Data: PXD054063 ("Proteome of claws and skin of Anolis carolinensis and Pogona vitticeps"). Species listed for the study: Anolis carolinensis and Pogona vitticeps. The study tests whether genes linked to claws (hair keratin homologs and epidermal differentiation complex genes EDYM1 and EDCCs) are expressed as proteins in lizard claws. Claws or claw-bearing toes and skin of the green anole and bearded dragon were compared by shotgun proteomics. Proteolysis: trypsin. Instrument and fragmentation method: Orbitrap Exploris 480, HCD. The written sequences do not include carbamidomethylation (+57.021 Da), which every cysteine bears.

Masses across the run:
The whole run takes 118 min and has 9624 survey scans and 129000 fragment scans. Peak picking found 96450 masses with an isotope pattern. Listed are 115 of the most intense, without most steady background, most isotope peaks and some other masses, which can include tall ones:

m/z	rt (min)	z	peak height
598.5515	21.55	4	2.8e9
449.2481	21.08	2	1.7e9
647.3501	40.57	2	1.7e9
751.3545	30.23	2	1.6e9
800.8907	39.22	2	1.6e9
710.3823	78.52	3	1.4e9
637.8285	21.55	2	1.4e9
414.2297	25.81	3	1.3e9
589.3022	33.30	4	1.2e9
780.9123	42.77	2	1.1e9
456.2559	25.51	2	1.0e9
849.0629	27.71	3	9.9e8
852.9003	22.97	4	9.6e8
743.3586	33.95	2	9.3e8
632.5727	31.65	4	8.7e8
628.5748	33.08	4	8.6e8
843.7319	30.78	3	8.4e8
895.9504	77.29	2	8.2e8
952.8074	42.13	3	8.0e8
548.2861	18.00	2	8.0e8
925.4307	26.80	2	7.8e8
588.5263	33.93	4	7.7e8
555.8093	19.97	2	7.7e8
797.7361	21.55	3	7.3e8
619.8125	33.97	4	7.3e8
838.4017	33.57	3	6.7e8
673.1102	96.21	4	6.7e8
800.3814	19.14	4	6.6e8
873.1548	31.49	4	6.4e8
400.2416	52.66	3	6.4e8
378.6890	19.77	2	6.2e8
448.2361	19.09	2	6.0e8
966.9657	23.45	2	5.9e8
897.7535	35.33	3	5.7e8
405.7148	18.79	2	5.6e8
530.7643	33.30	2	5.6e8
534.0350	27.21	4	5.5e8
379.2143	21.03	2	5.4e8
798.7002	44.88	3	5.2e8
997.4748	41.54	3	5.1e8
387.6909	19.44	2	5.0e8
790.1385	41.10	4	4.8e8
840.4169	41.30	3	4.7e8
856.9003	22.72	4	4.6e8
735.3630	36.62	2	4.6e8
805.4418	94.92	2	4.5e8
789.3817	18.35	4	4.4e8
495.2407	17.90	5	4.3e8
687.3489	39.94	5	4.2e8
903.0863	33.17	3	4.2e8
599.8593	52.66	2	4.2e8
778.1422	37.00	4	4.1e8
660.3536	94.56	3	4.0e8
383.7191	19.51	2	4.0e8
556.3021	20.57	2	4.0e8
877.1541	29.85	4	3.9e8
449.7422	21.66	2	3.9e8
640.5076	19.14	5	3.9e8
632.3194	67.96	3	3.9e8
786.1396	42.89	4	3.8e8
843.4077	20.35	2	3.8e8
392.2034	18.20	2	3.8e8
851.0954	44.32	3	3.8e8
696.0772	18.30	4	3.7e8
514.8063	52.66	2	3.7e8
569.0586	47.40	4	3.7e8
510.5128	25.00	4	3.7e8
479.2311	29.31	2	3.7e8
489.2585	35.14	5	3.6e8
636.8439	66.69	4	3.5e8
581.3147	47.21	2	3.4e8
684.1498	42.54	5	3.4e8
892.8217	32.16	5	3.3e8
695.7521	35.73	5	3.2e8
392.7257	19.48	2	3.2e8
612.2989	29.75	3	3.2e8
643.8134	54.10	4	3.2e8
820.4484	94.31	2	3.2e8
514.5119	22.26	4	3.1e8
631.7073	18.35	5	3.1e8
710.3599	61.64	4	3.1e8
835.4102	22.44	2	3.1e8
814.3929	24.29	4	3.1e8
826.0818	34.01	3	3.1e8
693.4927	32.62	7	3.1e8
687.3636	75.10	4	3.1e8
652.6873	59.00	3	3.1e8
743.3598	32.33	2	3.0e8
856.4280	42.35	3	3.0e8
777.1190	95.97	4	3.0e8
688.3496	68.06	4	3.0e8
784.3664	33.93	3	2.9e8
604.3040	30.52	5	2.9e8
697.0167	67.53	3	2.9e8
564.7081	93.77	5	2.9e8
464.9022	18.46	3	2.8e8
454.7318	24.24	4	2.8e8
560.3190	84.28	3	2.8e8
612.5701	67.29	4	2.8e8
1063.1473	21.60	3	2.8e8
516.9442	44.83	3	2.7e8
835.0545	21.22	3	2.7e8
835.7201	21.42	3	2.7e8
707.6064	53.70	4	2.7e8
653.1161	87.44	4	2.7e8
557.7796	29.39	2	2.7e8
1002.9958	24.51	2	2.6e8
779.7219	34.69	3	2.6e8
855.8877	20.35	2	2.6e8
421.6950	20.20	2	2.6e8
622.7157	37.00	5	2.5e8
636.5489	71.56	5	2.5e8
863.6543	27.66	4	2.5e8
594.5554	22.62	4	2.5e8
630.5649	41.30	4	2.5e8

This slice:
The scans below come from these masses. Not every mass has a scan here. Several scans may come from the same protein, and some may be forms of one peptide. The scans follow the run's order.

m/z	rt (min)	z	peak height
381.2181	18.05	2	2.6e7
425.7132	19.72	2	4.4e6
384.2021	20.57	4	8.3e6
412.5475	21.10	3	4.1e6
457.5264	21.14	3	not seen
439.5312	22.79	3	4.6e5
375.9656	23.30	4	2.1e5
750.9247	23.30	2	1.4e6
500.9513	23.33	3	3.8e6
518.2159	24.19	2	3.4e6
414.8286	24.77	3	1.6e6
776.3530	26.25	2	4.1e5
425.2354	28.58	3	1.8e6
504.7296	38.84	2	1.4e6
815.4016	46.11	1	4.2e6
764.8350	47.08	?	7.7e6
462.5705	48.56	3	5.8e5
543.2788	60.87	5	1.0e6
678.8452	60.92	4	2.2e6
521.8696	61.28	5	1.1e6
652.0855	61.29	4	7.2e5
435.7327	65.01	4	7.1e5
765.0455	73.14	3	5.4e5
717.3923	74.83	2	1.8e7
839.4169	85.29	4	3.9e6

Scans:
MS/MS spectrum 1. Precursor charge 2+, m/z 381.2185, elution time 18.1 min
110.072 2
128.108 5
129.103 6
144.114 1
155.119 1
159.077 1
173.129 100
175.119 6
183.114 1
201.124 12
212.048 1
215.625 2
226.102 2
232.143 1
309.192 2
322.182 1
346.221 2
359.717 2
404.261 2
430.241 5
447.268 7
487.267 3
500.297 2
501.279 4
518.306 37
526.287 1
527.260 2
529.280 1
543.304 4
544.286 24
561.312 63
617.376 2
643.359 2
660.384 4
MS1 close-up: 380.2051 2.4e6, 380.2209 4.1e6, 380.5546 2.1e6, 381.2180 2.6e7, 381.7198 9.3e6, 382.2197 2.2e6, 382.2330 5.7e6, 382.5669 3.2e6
First choice: TVNGKSR - 80%
Source protein: Ubiquitin carboxyl-terminal hydrolase (USP49, A0ABM5G719), if the peptide is right
Fragment annotation: 175.119: y1 +R | 447.268: y4 +GKS | 561.312: y5 +N | 660.384: y6 +V | 201.124: b2 +TV | 430.241: y4-NH3 | 215.625: y4-NH3++ | 543.304: y5-H2O | 544.286: y5-NH3 | 643.359: y6-NH3 | 322.182: y6-NH3++ | 183.114: b2-H2O | 173.129: a2

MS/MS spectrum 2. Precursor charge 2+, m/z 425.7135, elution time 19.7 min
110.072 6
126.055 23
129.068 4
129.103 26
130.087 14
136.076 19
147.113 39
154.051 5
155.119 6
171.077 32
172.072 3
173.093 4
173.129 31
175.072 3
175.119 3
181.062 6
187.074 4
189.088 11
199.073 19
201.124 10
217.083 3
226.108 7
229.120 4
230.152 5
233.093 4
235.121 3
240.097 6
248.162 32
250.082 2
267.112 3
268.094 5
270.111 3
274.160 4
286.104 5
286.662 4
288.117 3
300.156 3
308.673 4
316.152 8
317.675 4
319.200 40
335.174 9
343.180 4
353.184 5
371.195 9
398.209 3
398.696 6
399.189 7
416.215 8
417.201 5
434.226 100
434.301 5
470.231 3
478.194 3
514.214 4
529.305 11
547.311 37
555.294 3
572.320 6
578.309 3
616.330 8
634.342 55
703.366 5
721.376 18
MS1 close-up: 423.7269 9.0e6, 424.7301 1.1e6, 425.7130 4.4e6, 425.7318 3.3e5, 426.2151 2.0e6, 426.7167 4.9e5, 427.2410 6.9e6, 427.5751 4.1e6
First choice: ESSLDATK - 99%
Source protein: Fibrillin-1 isoform X1 (FBN1, A0ABM5EYF8)
Fragment annotation: 147.113: y1 +K | 248.162: y2 +T | 319.200: y3 +A | 434.226: y4 +D | 547.311: y5 +L | 274.160: y5++ | 634.342: y6 +S | 317.675: y6++ | 721.376: y7 +S | 217.083: b2 +ES | 417.201: b4 +SL | 129.103: y1-H2O | 130.087: y1-NH3 | 230.152: y2-H2O | 416.215: y4-H2O | 529.305: y5-H2O | 616.330: y6-H2O | 308.673: y6-H2O++ | 703.366: y7-H2O | 199.073: b2-H2O | 286.104: b3-H2O | 399.189: b4-H2O | 514.214: b5-H2O | 189.088: a2 | 173.093: int AT | 173.129: int SL-CO | 175.072: int SS | 187.074: int DA | 201.124: int SL | 229.120: int LD | 300.156: int LDA | 316.152: int SLD

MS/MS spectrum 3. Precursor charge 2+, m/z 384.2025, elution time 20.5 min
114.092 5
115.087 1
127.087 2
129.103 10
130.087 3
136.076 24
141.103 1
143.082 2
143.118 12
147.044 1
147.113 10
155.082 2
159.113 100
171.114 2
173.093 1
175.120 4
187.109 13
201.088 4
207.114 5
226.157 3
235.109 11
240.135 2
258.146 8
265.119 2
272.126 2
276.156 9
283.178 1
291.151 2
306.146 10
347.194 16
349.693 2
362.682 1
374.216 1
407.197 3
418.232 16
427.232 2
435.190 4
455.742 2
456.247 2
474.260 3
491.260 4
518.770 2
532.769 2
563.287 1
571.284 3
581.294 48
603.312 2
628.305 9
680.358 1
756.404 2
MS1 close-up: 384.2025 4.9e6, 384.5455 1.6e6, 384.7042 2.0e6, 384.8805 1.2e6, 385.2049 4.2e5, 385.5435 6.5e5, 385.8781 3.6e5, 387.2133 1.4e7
First choice: SVYAAEK - 95%
Source protein: Cysteine and glycine-rich protein 3 (CSRP3, A0A6J0SQ70)
Fragment annotation: 147.113: y1 +K | 276.156: y2 +E | 347.194: y3 +A | 418.232: y4 +A | 581.294: y5 +Y | 291.151: y5++ | 680.358: y6 +V | 187.109: b2 +SV | 129.103: y1-H2O | 130.087: y1-NH3 | 258.146: y2-H2O | 563.287: y5-H2O | 159.113: a2 | 115.087: int AA-CO | 143.082: int AA | 173.093: int AE-CO | 201.088: int AE | 207.114: int YA-CO | 235.109: int YA | 272.126: int AAE | 306.146: int YAA | 435.190: int YAAE | 136.076: Y immonium

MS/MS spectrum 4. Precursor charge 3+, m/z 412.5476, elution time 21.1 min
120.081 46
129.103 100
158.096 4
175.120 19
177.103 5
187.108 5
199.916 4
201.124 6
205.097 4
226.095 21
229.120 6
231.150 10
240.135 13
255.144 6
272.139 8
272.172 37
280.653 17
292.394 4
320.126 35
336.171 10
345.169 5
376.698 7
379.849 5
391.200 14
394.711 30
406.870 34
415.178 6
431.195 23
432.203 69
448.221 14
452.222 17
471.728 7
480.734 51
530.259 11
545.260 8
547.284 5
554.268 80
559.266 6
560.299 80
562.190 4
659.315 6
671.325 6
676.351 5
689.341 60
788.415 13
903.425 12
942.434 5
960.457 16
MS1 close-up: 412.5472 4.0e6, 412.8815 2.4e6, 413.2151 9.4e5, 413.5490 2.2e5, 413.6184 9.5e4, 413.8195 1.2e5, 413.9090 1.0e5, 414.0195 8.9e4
First choice: KFGDVEKCPR - 99%
Source protein: Cysteine and glycine-rich protein 3 (CSRP3, A0A6J0SQ70)
Fragment annotation: 175.120: y1 +R | 272.172: y2 +P | 432.203: y3 +C | 560.299: y4 +K | 280.653: y4++ | 689.341: y5 +E | 788.415: y6 +V | 394.711: y6++ | 452.222: y7++ +D | 960.457: y8 +G | 480.734: y8++ | 554.268: y9++ +F | 448.221: b4 | 547.284: b5 +V | 255.144: y2-NH3 | 415.178: y3-NH3 | 272.139: y4-NH3++ | 671.325: y5-H2O | 336.171: y5-H2O++ | 471.728: y8-H2O++ | 545.260: y9-H2O++ | 158.096: b3-H2O++ | 431.195: b4-NH3 | 530.259: b5-NH3 | 406.870: p-NH3+++ | 177.103: int FG-CO | 201.124: int VE-CO | 205.097: int FG | 229.120: int VE | 320.126: int FGD | 120.081: F immonium

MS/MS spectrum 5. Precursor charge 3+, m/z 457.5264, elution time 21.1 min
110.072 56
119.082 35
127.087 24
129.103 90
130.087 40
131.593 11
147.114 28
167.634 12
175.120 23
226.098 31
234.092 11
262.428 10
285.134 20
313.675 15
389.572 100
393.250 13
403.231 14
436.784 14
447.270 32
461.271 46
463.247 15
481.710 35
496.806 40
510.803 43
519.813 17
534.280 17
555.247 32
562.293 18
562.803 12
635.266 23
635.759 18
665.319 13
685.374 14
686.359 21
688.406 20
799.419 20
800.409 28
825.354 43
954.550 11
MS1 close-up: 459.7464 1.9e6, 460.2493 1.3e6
First choice: TCFHCMACRK - 99%
Source protein: Cysteine and glycine-rich protein 3 (CSRP3, A0A6J0SQ70)
Fragment annotation: 147.114: y1 +K | 463.247: y3 +CR | 534.280: y4 +A | 665.319: y5 +M | 825.354: y6 +C | 481.710: y7++ +H | 555.247: y8++ +F | 635.266: y9++ +C | 129.103: y1-H2O | 130.087: y1-NH3 | 234.092: a2 | 110.072: H immonium

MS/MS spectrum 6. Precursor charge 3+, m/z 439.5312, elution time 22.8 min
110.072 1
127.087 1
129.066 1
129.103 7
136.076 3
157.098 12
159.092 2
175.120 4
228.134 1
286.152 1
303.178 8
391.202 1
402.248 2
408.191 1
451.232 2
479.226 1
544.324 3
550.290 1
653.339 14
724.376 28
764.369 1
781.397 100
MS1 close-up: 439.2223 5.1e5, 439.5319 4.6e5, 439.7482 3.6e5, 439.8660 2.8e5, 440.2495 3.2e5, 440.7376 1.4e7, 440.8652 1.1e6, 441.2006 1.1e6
First choice: unassigned

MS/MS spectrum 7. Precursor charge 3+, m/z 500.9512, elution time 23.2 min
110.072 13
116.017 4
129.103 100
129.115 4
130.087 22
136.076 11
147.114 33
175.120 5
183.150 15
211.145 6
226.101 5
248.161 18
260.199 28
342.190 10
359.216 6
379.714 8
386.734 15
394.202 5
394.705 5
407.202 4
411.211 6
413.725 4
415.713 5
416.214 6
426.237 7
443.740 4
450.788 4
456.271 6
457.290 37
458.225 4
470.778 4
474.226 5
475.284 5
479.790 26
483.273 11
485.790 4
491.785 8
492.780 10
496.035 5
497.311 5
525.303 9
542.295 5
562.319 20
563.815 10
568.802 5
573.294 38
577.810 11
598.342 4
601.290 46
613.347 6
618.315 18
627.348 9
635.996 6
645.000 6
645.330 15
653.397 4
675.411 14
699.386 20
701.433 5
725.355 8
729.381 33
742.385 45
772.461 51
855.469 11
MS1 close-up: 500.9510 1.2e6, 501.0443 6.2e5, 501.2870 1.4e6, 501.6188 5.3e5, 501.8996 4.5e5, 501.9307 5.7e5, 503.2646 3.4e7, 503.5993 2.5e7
First choice: RGQCVKPLSGAVTK - 99%
Source protein: Fibrillin-1 isoform X1 (FBN1, A0ABM5EYF8)
Fragment annotation: 147.114: y1 +K | 248.161: y2 +T | 475.284: y5 +GAV | 562.319: y6 +S | 675.411: y7 +L | 772.461: y8 +P | 386.734: y8++ | 450.788: y9++ +K | 342.190: b3 +RGQ | 601.290: b5 +CV | 729.381: b6 +K | 413.725: b7++ +P | 542.295: b10++ +LSG | 577.810: b11++ +A | 627.348: b12++ +V | 129.103: y1-H2O | 130.087: y1-NH3 | 568.802: b11-H2O++ | 129.115: a1 | 573.294: a5 | 426.237: int PLSGA | 525.303: int PLSGAV

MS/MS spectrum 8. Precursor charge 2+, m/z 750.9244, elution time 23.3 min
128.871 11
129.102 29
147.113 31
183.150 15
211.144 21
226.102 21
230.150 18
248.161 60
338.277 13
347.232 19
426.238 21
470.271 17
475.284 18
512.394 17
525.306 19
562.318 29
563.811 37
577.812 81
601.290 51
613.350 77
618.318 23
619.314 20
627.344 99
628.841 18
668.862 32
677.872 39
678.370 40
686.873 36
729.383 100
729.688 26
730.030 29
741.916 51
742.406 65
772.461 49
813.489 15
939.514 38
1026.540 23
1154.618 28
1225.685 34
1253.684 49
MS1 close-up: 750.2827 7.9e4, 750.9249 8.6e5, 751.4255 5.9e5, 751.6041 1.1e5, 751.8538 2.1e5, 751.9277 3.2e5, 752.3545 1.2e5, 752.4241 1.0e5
Same neutral mass as scan 7, at another charge and at about the same time. Recurring here: that scan's b6, b11++, b12++, y1, y2, y5, y6 and y8.
First choice: RGQCVKPLSGAVTK - 99%
Source protein: Fibrillin-1 isoform X1 (FBN1, A0ABM5EYF8)
Fragment annotation: 147.113: y1 +K | 248.161: y2 +T | 347.232: y3 +V | 475.284: y5 +GA | 562.318: y6 +S | 772.461: y8 +PL | 601.290: b5 | 729.383: b6 +K | 939.514: b8 +PL | 470.271: b8++ | 1026.540: b9 +S | 1154.618: b11 +GA | 577.812: b11++ | 1253.684: b12 +V | 627.344: b12++ | 677.872: b13++ +T | 129.102: y1-H2O | 230.150: y2-H2O | 668.862: b13-H2O++ | 1225.685: a12 | 741.916: p-H2O++ | 742.406: p-NH3++ | 183.150: int PL-CO | 211.144: int PL | 426.238: int PLSGA | 525.306: int PLSGAV | 678.370: b13++ isotope

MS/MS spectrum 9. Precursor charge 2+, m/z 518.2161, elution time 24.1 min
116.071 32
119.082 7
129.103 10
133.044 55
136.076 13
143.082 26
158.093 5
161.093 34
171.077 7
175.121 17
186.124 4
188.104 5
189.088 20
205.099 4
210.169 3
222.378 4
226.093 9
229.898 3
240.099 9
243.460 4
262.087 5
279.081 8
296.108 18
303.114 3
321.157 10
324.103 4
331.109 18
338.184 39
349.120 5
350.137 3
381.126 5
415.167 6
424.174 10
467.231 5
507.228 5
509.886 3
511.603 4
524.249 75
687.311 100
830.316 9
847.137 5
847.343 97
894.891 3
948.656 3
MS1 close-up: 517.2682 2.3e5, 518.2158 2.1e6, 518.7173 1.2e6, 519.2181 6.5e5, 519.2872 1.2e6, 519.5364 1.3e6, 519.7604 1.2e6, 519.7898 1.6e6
First choice: STCYGEYR - 99%
Source protein: Fibrillin-1 isoform X1 (FBN1, A0ABM5EYF8)
Fragment annotation: 175.121: y1 +R | 338.184: y2 +Y | 467.231: y3 +E | 524.249: y4 +G | 687.311: y5 +Y | 847.343: y6 +C | 424.174: y6++ | 189.088: b2 +ST | 349.120: b3 +C | 158.093: y1-NH3 | 321.157: y2-NH3 | 507.228: y4-NH3 | 830.316: y6-NH3 | 415.167: y6-H2O++ | 171.077: b2-H2O | 331.109: b3-H2O | 161.093: a2 | 262.087: int TC | 296.108: int CY-CO | 324.103: int CY | 350.137: int YGE | 381.126: int CYG | 133.044: C(cam) immonium | 136.076: Y immonium

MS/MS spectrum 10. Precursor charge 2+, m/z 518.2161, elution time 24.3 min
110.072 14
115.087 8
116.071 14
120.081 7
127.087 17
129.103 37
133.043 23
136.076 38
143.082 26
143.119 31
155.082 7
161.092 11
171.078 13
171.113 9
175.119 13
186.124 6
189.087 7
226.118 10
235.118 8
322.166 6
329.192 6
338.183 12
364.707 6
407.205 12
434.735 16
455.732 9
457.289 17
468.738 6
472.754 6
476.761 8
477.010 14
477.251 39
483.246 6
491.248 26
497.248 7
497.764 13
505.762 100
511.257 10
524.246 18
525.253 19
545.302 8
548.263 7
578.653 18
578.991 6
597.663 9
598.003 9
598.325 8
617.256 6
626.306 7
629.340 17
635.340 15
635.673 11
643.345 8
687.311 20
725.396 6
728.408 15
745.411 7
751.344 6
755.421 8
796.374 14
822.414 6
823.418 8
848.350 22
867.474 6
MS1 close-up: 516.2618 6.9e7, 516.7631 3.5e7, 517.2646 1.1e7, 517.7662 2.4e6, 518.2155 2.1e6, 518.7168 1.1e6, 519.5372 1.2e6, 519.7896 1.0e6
Same precursor as scan 9 and at about the same time. The peaks in common include that scan's b2, y1, y2, y4 and y5.
First choice: STCYGEYR - 90%
Source protein: Fibrillin-1 isoform X1 (FBN1, A0ABM5EYF8)
Fragment annotation: 175.119: y1 +R | 338.183: y2 +Y | 524.246: y4 +GE | 687.311: y5 +Y | 189.087: b2 +ST | 171.078: b2-H2O | 161.092: a2 | 133.043: C(cam) immonium | 136.076: Y immonium

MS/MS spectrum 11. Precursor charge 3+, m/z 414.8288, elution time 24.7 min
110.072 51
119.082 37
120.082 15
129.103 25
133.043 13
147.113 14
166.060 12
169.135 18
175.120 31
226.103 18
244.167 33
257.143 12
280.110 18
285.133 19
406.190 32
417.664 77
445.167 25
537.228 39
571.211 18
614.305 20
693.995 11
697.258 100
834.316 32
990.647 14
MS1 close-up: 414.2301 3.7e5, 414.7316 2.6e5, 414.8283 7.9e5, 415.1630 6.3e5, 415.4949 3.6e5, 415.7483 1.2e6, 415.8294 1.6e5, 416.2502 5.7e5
Against scan 5, this peptide measures about 128.09 Da lighter. Shifted by that mass, divided by the ion's charge: that scan's y4 to 406.190 (y3 here), y5 to 537.228 (y4 here), y6 to 697.258 (y5 here), y7++ to 417.664 (y6++ here), y9++ to 571.211 (y8++ here).
First choice: TCFHCMACR - 99%
Source protein: Cysteine and glycine-rich protein 3 (CSRP3, A0A6J0SQ70)
Fragment annotation: 175.120: y1 +R | 406.190: y3 +AC | 537.228: y4 +M | 697.258: y5 +C | 834.316: y6 +H | 417.664: y6++ | 571.211: y8++ +CF | 285.133: int FH | 445.167: int CFH | 110.072: H immonium | 120.082: F immonium | 133.043: C(cam) immonium

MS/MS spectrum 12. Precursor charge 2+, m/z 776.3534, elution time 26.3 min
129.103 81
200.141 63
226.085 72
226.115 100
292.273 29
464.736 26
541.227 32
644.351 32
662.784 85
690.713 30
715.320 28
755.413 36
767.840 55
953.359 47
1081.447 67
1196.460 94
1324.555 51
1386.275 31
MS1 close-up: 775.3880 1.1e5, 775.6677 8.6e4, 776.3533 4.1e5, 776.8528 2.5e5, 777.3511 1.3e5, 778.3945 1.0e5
First choice: QVKDEDFEGDQNK - 90%
Source protein: DNA polymerase (POLA1, A0A803TMB1, Anolis carolinensis)
Fragment annotation: 1081.447: y9 | 541.227: y9++ | 1196.460: y10 +D | 1324.555: y11 +K | 662.784: y11++ | 715.320: b6 | 129.103: y1-H2O | 200.141: a2 | 767.840: p-NH3++

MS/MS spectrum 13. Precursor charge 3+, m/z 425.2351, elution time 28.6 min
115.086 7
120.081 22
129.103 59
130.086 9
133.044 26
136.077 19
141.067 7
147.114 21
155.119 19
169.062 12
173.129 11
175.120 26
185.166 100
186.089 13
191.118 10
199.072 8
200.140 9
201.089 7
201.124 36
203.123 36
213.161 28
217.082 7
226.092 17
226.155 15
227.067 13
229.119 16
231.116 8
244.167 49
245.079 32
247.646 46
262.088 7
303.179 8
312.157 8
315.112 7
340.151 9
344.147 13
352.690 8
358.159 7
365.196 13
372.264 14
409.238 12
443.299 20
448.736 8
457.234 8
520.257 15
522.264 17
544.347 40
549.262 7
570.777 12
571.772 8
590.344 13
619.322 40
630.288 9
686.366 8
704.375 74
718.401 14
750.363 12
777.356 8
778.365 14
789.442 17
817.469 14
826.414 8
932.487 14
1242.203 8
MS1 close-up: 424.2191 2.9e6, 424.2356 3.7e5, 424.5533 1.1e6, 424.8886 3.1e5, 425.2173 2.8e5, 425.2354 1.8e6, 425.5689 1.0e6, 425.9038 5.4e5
First choice: LVEDICTAKPK - 99%
Source protein: Antithrombin-III (SERPINC1, A0A6J0U0K6)
Fragment annotation: 147.114: y1 +K | 244.167: y2 +P | 372.264: y3 +K | 443.299: y4 +A | 544.347: y5 +T | 704.375: y6 +C | 352.690: y6++ | 817.469: y7 +I | 409.238: y7++ | 932.487: y8 +D | 213.161: b2 +LV | 457.234: b4 +ED | 129.103: y1-H2O | 130.086: y1-NH3 | 226.155: y2-H2O | 686.366: y6-H2O | 522.264: y9-H2O++ | 185.166: a2 | 344.147: int VED | 133.044: C(cam) immonium

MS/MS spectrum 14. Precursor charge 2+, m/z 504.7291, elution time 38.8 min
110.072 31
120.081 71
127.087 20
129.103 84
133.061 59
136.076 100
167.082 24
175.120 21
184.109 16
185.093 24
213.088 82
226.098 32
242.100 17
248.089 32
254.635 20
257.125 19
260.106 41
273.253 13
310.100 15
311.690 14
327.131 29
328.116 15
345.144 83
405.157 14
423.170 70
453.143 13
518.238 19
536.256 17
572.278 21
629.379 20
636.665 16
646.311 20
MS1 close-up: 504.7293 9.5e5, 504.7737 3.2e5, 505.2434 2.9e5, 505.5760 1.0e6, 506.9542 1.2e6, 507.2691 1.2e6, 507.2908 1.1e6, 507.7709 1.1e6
First choice: QMYIQPDN - 99%
Source protein: F-actin-capping protein subunit beta (CAPZB, A0ABM5EKB7)
Fragment annotation: 133.061: y1 +N | 248.089: y2 +D | 345.144: y3 +P | 260.106: b2 +QM | 423.170: b3 +Y | 536.256: b4 +I | 327.131: y3-H2O | 328.116: y3-NH3 | 242.100: b2-H2O | 405.157: b3-H2O | 518.238: b4-H2O | 646.311: b5-H2O | 185.093: int PD-CO | 213.088: int PD | 136.076: Y immonium

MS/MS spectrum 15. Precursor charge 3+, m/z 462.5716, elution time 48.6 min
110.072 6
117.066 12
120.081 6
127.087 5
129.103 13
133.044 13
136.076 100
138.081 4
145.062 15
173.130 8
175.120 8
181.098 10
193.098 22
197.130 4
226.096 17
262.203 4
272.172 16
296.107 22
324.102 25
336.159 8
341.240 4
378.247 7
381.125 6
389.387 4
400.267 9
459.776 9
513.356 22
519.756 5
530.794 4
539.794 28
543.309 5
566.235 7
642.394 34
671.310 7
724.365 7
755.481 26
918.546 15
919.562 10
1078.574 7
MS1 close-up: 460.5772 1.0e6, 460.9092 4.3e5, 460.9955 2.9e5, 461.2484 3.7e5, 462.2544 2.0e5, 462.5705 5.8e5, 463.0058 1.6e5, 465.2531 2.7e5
First choice: SGYCYLEIKPR - 99%
Source protein: Fibrillin-1 isoform X1 (FBN1, A0ABM5EYF8)
Fragment annotation: 175.120: y1 +R | 272.172: y2 +P | 400.267: y3 +K | 513.356: y4 +I | 642.394: y5 +E | 755.481: y6 +L | 378.247: y6++ | 918.546: y7 +Y | 459.776: y7++ | 1078.574: y8 +C | 539.794: y8++ | 145.062: b2 +SG | 530.794: y8-H2O++ | 117.066: a2 | 296.107: int YC-CO | 324.102: int YC | 381.125: int GYC | 566.235: int CYLE | 133.044: C(cam) immonium | 136.076: Y immonium

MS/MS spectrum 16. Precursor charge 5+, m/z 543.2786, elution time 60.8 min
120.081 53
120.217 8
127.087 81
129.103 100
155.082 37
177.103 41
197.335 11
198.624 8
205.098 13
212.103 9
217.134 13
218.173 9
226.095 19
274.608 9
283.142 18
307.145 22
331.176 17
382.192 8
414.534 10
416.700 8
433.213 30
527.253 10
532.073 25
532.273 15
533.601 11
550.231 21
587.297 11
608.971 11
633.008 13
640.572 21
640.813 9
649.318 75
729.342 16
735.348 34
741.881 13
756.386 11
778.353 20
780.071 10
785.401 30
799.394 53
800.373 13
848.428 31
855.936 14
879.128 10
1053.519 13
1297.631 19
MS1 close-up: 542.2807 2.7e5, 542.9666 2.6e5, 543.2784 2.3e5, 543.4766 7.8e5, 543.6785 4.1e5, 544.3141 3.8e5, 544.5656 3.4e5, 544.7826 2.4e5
First choice: GPGFSTRGEIIN(+0.98)GKPFFKDINECK - 98%
Source protein: Fibrillin-1 isoform X1 (FBN1, A0ABM5EYF8)
Fragment annotation: 307.145: y2 +CK | 550.231: y4 +NE | 778.353: y6 +DI | 1053.519: y8 +FK | 527.253: y8++ | 1297.631: y10 +PF | 649.318: y10++ | 433.213: y10+++ | 741.881: y12++ +GK | 799.394: y13++ +N(+0.98) | 855.936: y14++ +I | 756.386: y19+++ | 785.401: y20+++ +S | 155.082: b2 +GP | 212.103: b3 +G | 129.103: y1-H2O | 640.813: y10-NH3++ | 127.087: a2 | 177.103: int GF-CO | 205.098: int GF | 120.081: F immonium

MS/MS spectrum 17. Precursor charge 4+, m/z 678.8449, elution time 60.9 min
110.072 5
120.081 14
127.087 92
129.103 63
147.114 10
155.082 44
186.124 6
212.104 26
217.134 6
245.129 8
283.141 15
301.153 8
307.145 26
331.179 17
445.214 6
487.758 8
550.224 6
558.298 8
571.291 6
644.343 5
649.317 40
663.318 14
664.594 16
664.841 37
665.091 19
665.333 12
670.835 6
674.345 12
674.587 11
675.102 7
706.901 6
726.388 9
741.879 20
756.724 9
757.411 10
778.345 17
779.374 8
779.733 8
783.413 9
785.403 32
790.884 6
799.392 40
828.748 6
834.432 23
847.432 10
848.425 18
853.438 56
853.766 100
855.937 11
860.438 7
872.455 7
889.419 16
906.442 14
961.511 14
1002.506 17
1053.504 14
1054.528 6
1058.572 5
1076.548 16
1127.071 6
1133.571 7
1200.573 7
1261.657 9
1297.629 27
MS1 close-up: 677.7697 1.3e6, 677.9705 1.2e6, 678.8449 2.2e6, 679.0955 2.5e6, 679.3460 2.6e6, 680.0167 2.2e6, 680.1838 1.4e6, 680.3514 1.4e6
The same neutral mass as scan 16, in a different charge state and at about the same time. Shared peaks include that scan's y6, y8, y10, y10++, y12++, y13++, y14++ and y20+++.
First choice: GPGFSTRGEIIN(+0.98)GKPFFKDINECK - 99%
Source protein: Fibrillin-1 isoform X1 (FBN1, A0ABM5EYF8)
Fragment annotation: 147.114: y1 +K | 307.145: y2 +C | 663.318: y5 +INE | 778.345: y6 +D | 906.442: y7 +K | 1053.504: y8 +F | 1200.573: y9 +F | 1297.629: y10 +P | 649.317: y10++ | 741.879: y12++ +GK | 799.392: y13++ +N(+0.98) | 855.937: y14++ +I | 785.403: y20+++ | 834.432: y21+++ +F | 853.438: y22+++ +G | 664.594: y23++++ +P | 155.082: b2 +GP | 212.104: b3 +G | 889.419: b9 | 445.214: b9++ | 1002.506: b10 +I | 558.298: b11++ +I | 129.103: y1-H2O | 790.884: y13-NH3++ | 127.087: a2 | 674.345: p-H2O++++ | 674.587: p-NH3++++ | 186.124: int GK | 217.134: int PF-CO | 245.129: int PF | 301.153: int N(+0.98)GK | 120.081: F immonium | 664.841: y23++++ isotope | 665.091: y23++++ 2nd isotope | 853.766: y22+++ isotope

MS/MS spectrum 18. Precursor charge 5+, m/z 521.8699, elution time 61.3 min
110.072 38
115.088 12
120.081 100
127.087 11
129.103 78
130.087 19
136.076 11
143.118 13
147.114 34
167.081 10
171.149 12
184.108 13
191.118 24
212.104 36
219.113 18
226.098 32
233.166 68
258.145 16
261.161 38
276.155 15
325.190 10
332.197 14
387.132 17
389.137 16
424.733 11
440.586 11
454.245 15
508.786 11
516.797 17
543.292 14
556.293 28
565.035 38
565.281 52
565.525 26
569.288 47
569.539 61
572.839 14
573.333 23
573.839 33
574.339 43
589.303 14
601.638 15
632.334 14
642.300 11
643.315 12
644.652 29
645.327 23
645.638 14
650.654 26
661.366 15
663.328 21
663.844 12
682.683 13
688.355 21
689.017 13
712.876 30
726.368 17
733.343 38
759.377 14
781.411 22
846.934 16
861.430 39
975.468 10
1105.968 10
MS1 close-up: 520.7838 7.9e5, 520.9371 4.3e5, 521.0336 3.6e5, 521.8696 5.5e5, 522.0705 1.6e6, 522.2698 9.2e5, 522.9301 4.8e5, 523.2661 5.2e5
First choice: IFAPNIEQMHVVDHLKGSPSEEK - 99%
Source protein: Glutamine amidotransferase-like class 1 domain-containing protein 3, mitochondrial isoform X2 (LOC110073857, A0A6J0SS37)
Fragment annotation: 147.114: y1 +K | 276.155: y2 +E | 733.343: y7 | 861.430: y8 +K | 556.293: y10++ +HL | 663.328: y12++ +VD | 712.876: y13++ +V | 781.411: y14++ +H | 846.934: y15++ +M | 975.468: y17++ +EQ | 650.654: y17+++ | 688.355: y18+++ +I | 726.368: y19+++ +N | 261.161: b2 +IF | 332.197: b3 +A | 543.292: b5 +PN | 129.103: y1-H2O | 130.087: y1-NH3 | 258.145: y2-H2O | 233.166: a2 | 184.108: int PN-CO | 191.118: int FA-CO | 212.104: int PN | 219.113: int FA | 325.190: int PNI | 110.072: H immonium | 120.081: F immonium

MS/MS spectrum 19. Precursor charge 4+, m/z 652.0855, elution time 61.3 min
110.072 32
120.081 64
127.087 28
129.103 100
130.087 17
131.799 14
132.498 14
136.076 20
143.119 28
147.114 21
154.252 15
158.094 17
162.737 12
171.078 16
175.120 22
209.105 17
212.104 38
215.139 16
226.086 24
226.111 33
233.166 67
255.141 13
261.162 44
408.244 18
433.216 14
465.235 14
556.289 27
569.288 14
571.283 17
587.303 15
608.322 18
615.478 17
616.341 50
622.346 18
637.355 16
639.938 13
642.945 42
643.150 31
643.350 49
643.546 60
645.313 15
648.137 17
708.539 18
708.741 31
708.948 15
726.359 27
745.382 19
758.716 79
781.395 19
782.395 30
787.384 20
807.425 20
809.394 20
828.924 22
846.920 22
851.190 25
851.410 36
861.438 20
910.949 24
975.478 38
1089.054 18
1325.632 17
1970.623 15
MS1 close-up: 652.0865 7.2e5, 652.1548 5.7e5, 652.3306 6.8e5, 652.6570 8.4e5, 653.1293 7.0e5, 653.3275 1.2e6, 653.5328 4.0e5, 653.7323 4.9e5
The same neutral mass as scan 18, in a different charge state and at about the same time. Recurring here: scan 18's b2, y1, y8, y10++, y14++, y15++, y17++ and y19+++.
First choice: IFAPNIEQMHVVDHLKGSPSEEK - 90%
Source protein: Glutamine amidotransferase-like class 1 domain-containing protein 3, mitochondrial isoform X2 (LOC110073857, A0A6J0SS37)
Fragment annotation: 147.114: y1 +K | 861.438: y8 | 556.289: y10++ +HL | 781.395: y14++ | 846.920: y15++ +M | 910.949: y16++ +Q | 975.478: y17++ +E | 1089.054: y19++ +NI | 726.359: y19+++ | 758.716: y20+++ +P | 569.288: y20++++ | 782.395: y21+++ +A | 261.162: b2 +IF | 129.103: y1-H2O | 130.087: y1-NH3 | 571.283: y5-H2O | 233.166: a2 | 110.072: H immonium | 120.081: F immonium

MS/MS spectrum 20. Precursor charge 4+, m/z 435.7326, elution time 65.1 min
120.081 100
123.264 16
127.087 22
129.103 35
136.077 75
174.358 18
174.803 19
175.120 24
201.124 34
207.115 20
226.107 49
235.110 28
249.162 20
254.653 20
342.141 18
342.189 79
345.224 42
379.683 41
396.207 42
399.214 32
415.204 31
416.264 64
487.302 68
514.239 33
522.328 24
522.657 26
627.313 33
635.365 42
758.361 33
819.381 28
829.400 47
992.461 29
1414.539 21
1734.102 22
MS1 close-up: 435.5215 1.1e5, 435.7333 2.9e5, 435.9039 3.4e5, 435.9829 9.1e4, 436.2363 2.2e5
First choice: GRQPPVLYAMLDHSR - 99%
Source protein: Myelin protein P0 (MPZ, A0A6J0U461)
Fragment annotation: 175.120: y1 +R | 399.214: y3 +HS | 514.239: y4 +D | 627.313: y5 +L | 758.361: y6 +M | 379.683: y6++ | 829.400: y7 +A | 415.204: y7++ | 992.461: y8 +Y | 342.189: b3 +GRQ | 635.365: b6 +PPV | 207.115: int YA-CO | 235.110: int YA | 136.077: Y immonium

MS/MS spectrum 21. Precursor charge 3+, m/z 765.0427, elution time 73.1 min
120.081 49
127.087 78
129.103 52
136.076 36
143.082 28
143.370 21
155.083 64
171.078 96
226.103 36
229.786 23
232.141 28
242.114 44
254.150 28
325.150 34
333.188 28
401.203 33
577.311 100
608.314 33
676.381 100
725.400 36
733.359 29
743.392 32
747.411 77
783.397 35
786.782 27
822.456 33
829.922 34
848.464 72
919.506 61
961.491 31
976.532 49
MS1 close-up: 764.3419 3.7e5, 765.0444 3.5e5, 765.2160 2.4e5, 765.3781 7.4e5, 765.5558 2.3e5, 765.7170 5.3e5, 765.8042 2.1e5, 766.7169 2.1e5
First choice: ASLEVNEEGSEASAATAVMITGR - 90%
Source protein: Antithrombin-III (SERPINC1, A0A6J0U0K6)
Fragment annotation: 232.141: y2 +GR | 333.188: y3 +T | 577.311: y5 +MI | 676.381: y6 +V | 747.411: y7 +A | 848.464: y8 +T | 919.506: y9 +A | 401.203: b4 | 254.150: b3-H2O

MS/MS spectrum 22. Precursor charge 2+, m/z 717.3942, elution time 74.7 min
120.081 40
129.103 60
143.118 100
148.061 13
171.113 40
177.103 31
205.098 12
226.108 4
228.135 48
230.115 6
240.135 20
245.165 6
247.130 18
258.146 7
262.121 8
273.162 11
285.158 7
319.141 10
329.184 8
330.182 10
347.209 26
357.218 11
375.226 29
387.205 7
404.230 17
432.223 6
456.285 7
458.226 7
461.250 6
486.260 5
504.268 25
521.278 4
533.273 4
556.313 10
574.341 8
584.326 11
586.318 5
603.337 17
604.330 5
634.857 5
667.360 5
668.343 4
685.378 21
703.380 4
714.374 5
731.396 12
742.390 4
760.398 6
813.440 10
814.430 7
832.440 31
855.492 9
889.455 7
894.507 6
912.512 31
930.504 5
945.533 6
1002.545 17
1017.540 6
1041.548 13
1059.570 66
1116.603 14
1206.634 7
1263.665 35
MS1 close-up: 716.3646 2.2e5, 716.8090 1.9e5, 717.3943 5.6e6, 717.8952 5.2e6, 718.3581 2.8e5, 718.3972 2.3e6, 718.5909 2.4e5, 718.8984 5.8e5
First choice: GIGFGGLTQVEKVE - 90%
Source protein: Cysteine and glycine-rich protein 3 (CSRP3, A0A6J0SQ70)
Fragment annotation: 148.061: y1 +E | 247.130: y2 +V | 375.226: y3 +K | 504.268: y4 +E | 603.337: y5 +V | 731.396: y6 +Q | 832.440: y7 +T | 945.533: y8 +L | 1002.545: y9 +G | 1059.570: y10 +G | 1206.634: y11 +F | 1263.665: y12 +G | 171.113: b2 +GI | 228.135: b3 +G | 432.223: b5 +FG | 703.380: b8 +GLT | 930.504: b10 +QV | 357.218: y3-H2O | 486.260: y4-H2O | 714.374: y6-NH3 | 814.430: y7-H2O | 521.278: y10-H2O++ | 584.326: b7-H2O | 1041.548: b11-H2O | 634.857: b13-H2O++ | 143.118: a2 | 404.230: a5 | 177.103: int GF-CO | 205.098: int GF | 230.115: int TQ | 240.135: int EK-H2O | 258.146: int EK | 262.121: int GFG | 319.141: int GFGG | 329.184: int TQV | 456.285: int VEKV | 458.226: int TQVE | 120.081: F immonium

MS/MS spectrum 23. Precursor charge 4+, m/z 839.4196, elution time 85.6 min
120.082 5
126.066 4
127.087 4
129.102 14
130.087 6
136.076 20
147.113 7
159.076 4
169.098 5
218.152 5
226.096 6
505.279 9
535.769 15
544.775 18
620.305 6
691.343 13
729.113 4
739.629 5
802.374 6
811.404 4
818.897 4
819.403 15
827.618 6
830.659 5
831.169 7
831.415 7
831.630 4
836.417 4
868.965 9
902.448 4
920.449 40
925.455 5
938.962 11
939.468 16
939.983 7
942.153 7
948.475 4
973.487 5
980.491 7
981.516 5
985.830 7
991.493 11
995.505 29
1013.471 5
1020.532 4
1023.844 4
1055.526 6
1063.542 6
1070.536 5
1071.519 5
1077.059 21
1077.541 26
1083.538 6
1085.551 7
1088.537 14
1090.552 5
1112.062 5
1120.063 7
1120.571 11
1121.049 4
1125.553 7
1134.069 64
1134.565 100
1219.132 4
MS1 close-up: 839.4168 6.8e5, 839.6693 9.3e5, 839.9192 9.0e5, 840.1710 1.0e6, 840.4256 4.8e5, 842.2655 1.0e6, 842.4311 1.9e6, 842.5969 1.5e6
First choice: TGQEDPERYLFVDRAVIYNPATQADWTAK - 99%
Source protein: Myosin-10 isoform X1 (MYH10, A0A6J0TWM8)
Fragment annotation: 147.113: y1 +K | 218.152: y2 +A | 505.279: y4 +WT | 620.305: y5 +D | 691.343: y6 +A | 819.403: y7 +Q | 920.449: y8 +T | 991.493: y9 +A | 1088.537: y10 +P | 544.775: y10++ | 942.153: y24+++ | 980.491: y25+++ +D | 159.076: b2 +TG | 938.962: b16++ | 995.505: b17++ +I | 1134.069: b19++ +YN | 129.102: y1-H2O | 130.087: y1-NH3 | 802.374: y7-NH3 | 902.448: y8-H2O | 973.487: y9-H2O | 1070.536: y10-H2O | 1071.519: y10-NH3 | 535.769: y10-H2O++ | 1125.553: b19-NH3++ | 169.098: int PA | 120.082: F immonium | 136.076: Y immonium | 939.468: b16++ isotope | 1134.565: b19++ isotope

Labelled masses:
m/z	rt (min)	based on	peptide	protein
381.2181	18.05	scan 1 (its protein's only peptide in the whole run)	TVNGKSR (uncertain)	USP49, if the peptide is right (rests on one peptide)
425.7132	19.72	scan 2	ESSLDATK	FBN1
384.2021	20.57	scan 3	SVYAAEK	CSRP3
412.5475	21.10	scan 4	KFGDVEKCPR	CSRP3
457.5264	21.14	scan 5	TCFHCMACRK	CSRP3
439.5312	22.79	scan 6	unknown	-
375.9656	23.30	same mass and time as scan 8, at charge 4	RGQCVKPLSGAVTK	FBN1
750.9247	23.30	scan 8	RGQCVKPLSGAVTK	FBN1
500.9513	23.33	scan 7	RGQCVKPLSGAVTK	FBN1
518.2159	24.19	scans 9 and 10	STCYGEYR	FBN1
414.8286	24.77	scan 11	TCFHCMACR	CSRP3
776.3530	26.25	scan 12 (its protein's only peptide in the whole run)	QVKDEDFEGDQNK	POLA1 (rests on one peptide)
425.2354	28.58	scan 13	LVEDICTAKPK	SERPINC1
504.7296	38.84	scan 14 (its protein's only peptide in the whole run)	QMYIQPDN	CAPZB (rests on one peptide)
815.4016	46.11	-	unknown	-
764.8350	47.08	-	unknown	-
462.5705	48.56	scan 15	SGYCYLEIKPR	FBN1
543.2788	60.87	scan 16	GPGFSTRGEIIN(+0.98)GKPFFKDINECK	FBN1
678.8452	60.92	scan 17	GPGFSTRGEIIN(+0.98)GKPFFKDINECK	FBN1
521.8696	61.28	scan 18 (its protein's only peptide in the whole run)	IFAPNIEQMHVVDHLKGSPSEEK	Glutamine amidotransferase-like class 1 domain-containing protein 3, mitochondrial isoform X2 (A0A6J0SS37) (rests on one peptide)
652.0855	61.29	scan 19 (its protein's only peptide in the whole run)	IFAPNIEQMHVVDHLKGSPSEEK	Glutamine amidotransferase-like class 1 domain-containing protein 3, mitochondrial isoform X2 (A0A6J0SS37) (rests on one peptide)
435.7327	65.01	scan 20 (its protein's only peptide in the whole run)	GRQPPVLYAMLDHSR	MPZ (rests on one peptide)
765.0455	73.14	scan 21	ASLEVNEEGSEASAATAVMITGR	SERPINC1
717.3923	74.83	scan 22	GIGFGGLTQVEKVE	CSRP3
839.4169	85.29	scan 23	TGQEDPERYLFVDRAVIYNPATQADWTAK	MYH10

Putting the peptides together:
- Scans 2, 7, 8, 9, 10, 15, 16 and 17: 5 peptides of Fibrillin-1 isoform X1 (FBN1, A0ABM5EYF8). These scans cover residues 708-729, 884-891, 1059-1082 and 1580-1590 of its 2921 residues.
- Scans 3, 4, 5, 11 and 22: 5 peptides of Cysteine and glycine-rich protein 3 (CSRP3, A0A6J0SQ70). These scans cover residues 33-42, 114-123, 127-133 and 181-194 of its 194 residues.
- Scans 13 and 21: 2 peptides of Antithrombin-III (SERPINC1, A0A6J0U0K6). These scans cover residues 21-31 and 393-415 of its 453 residues.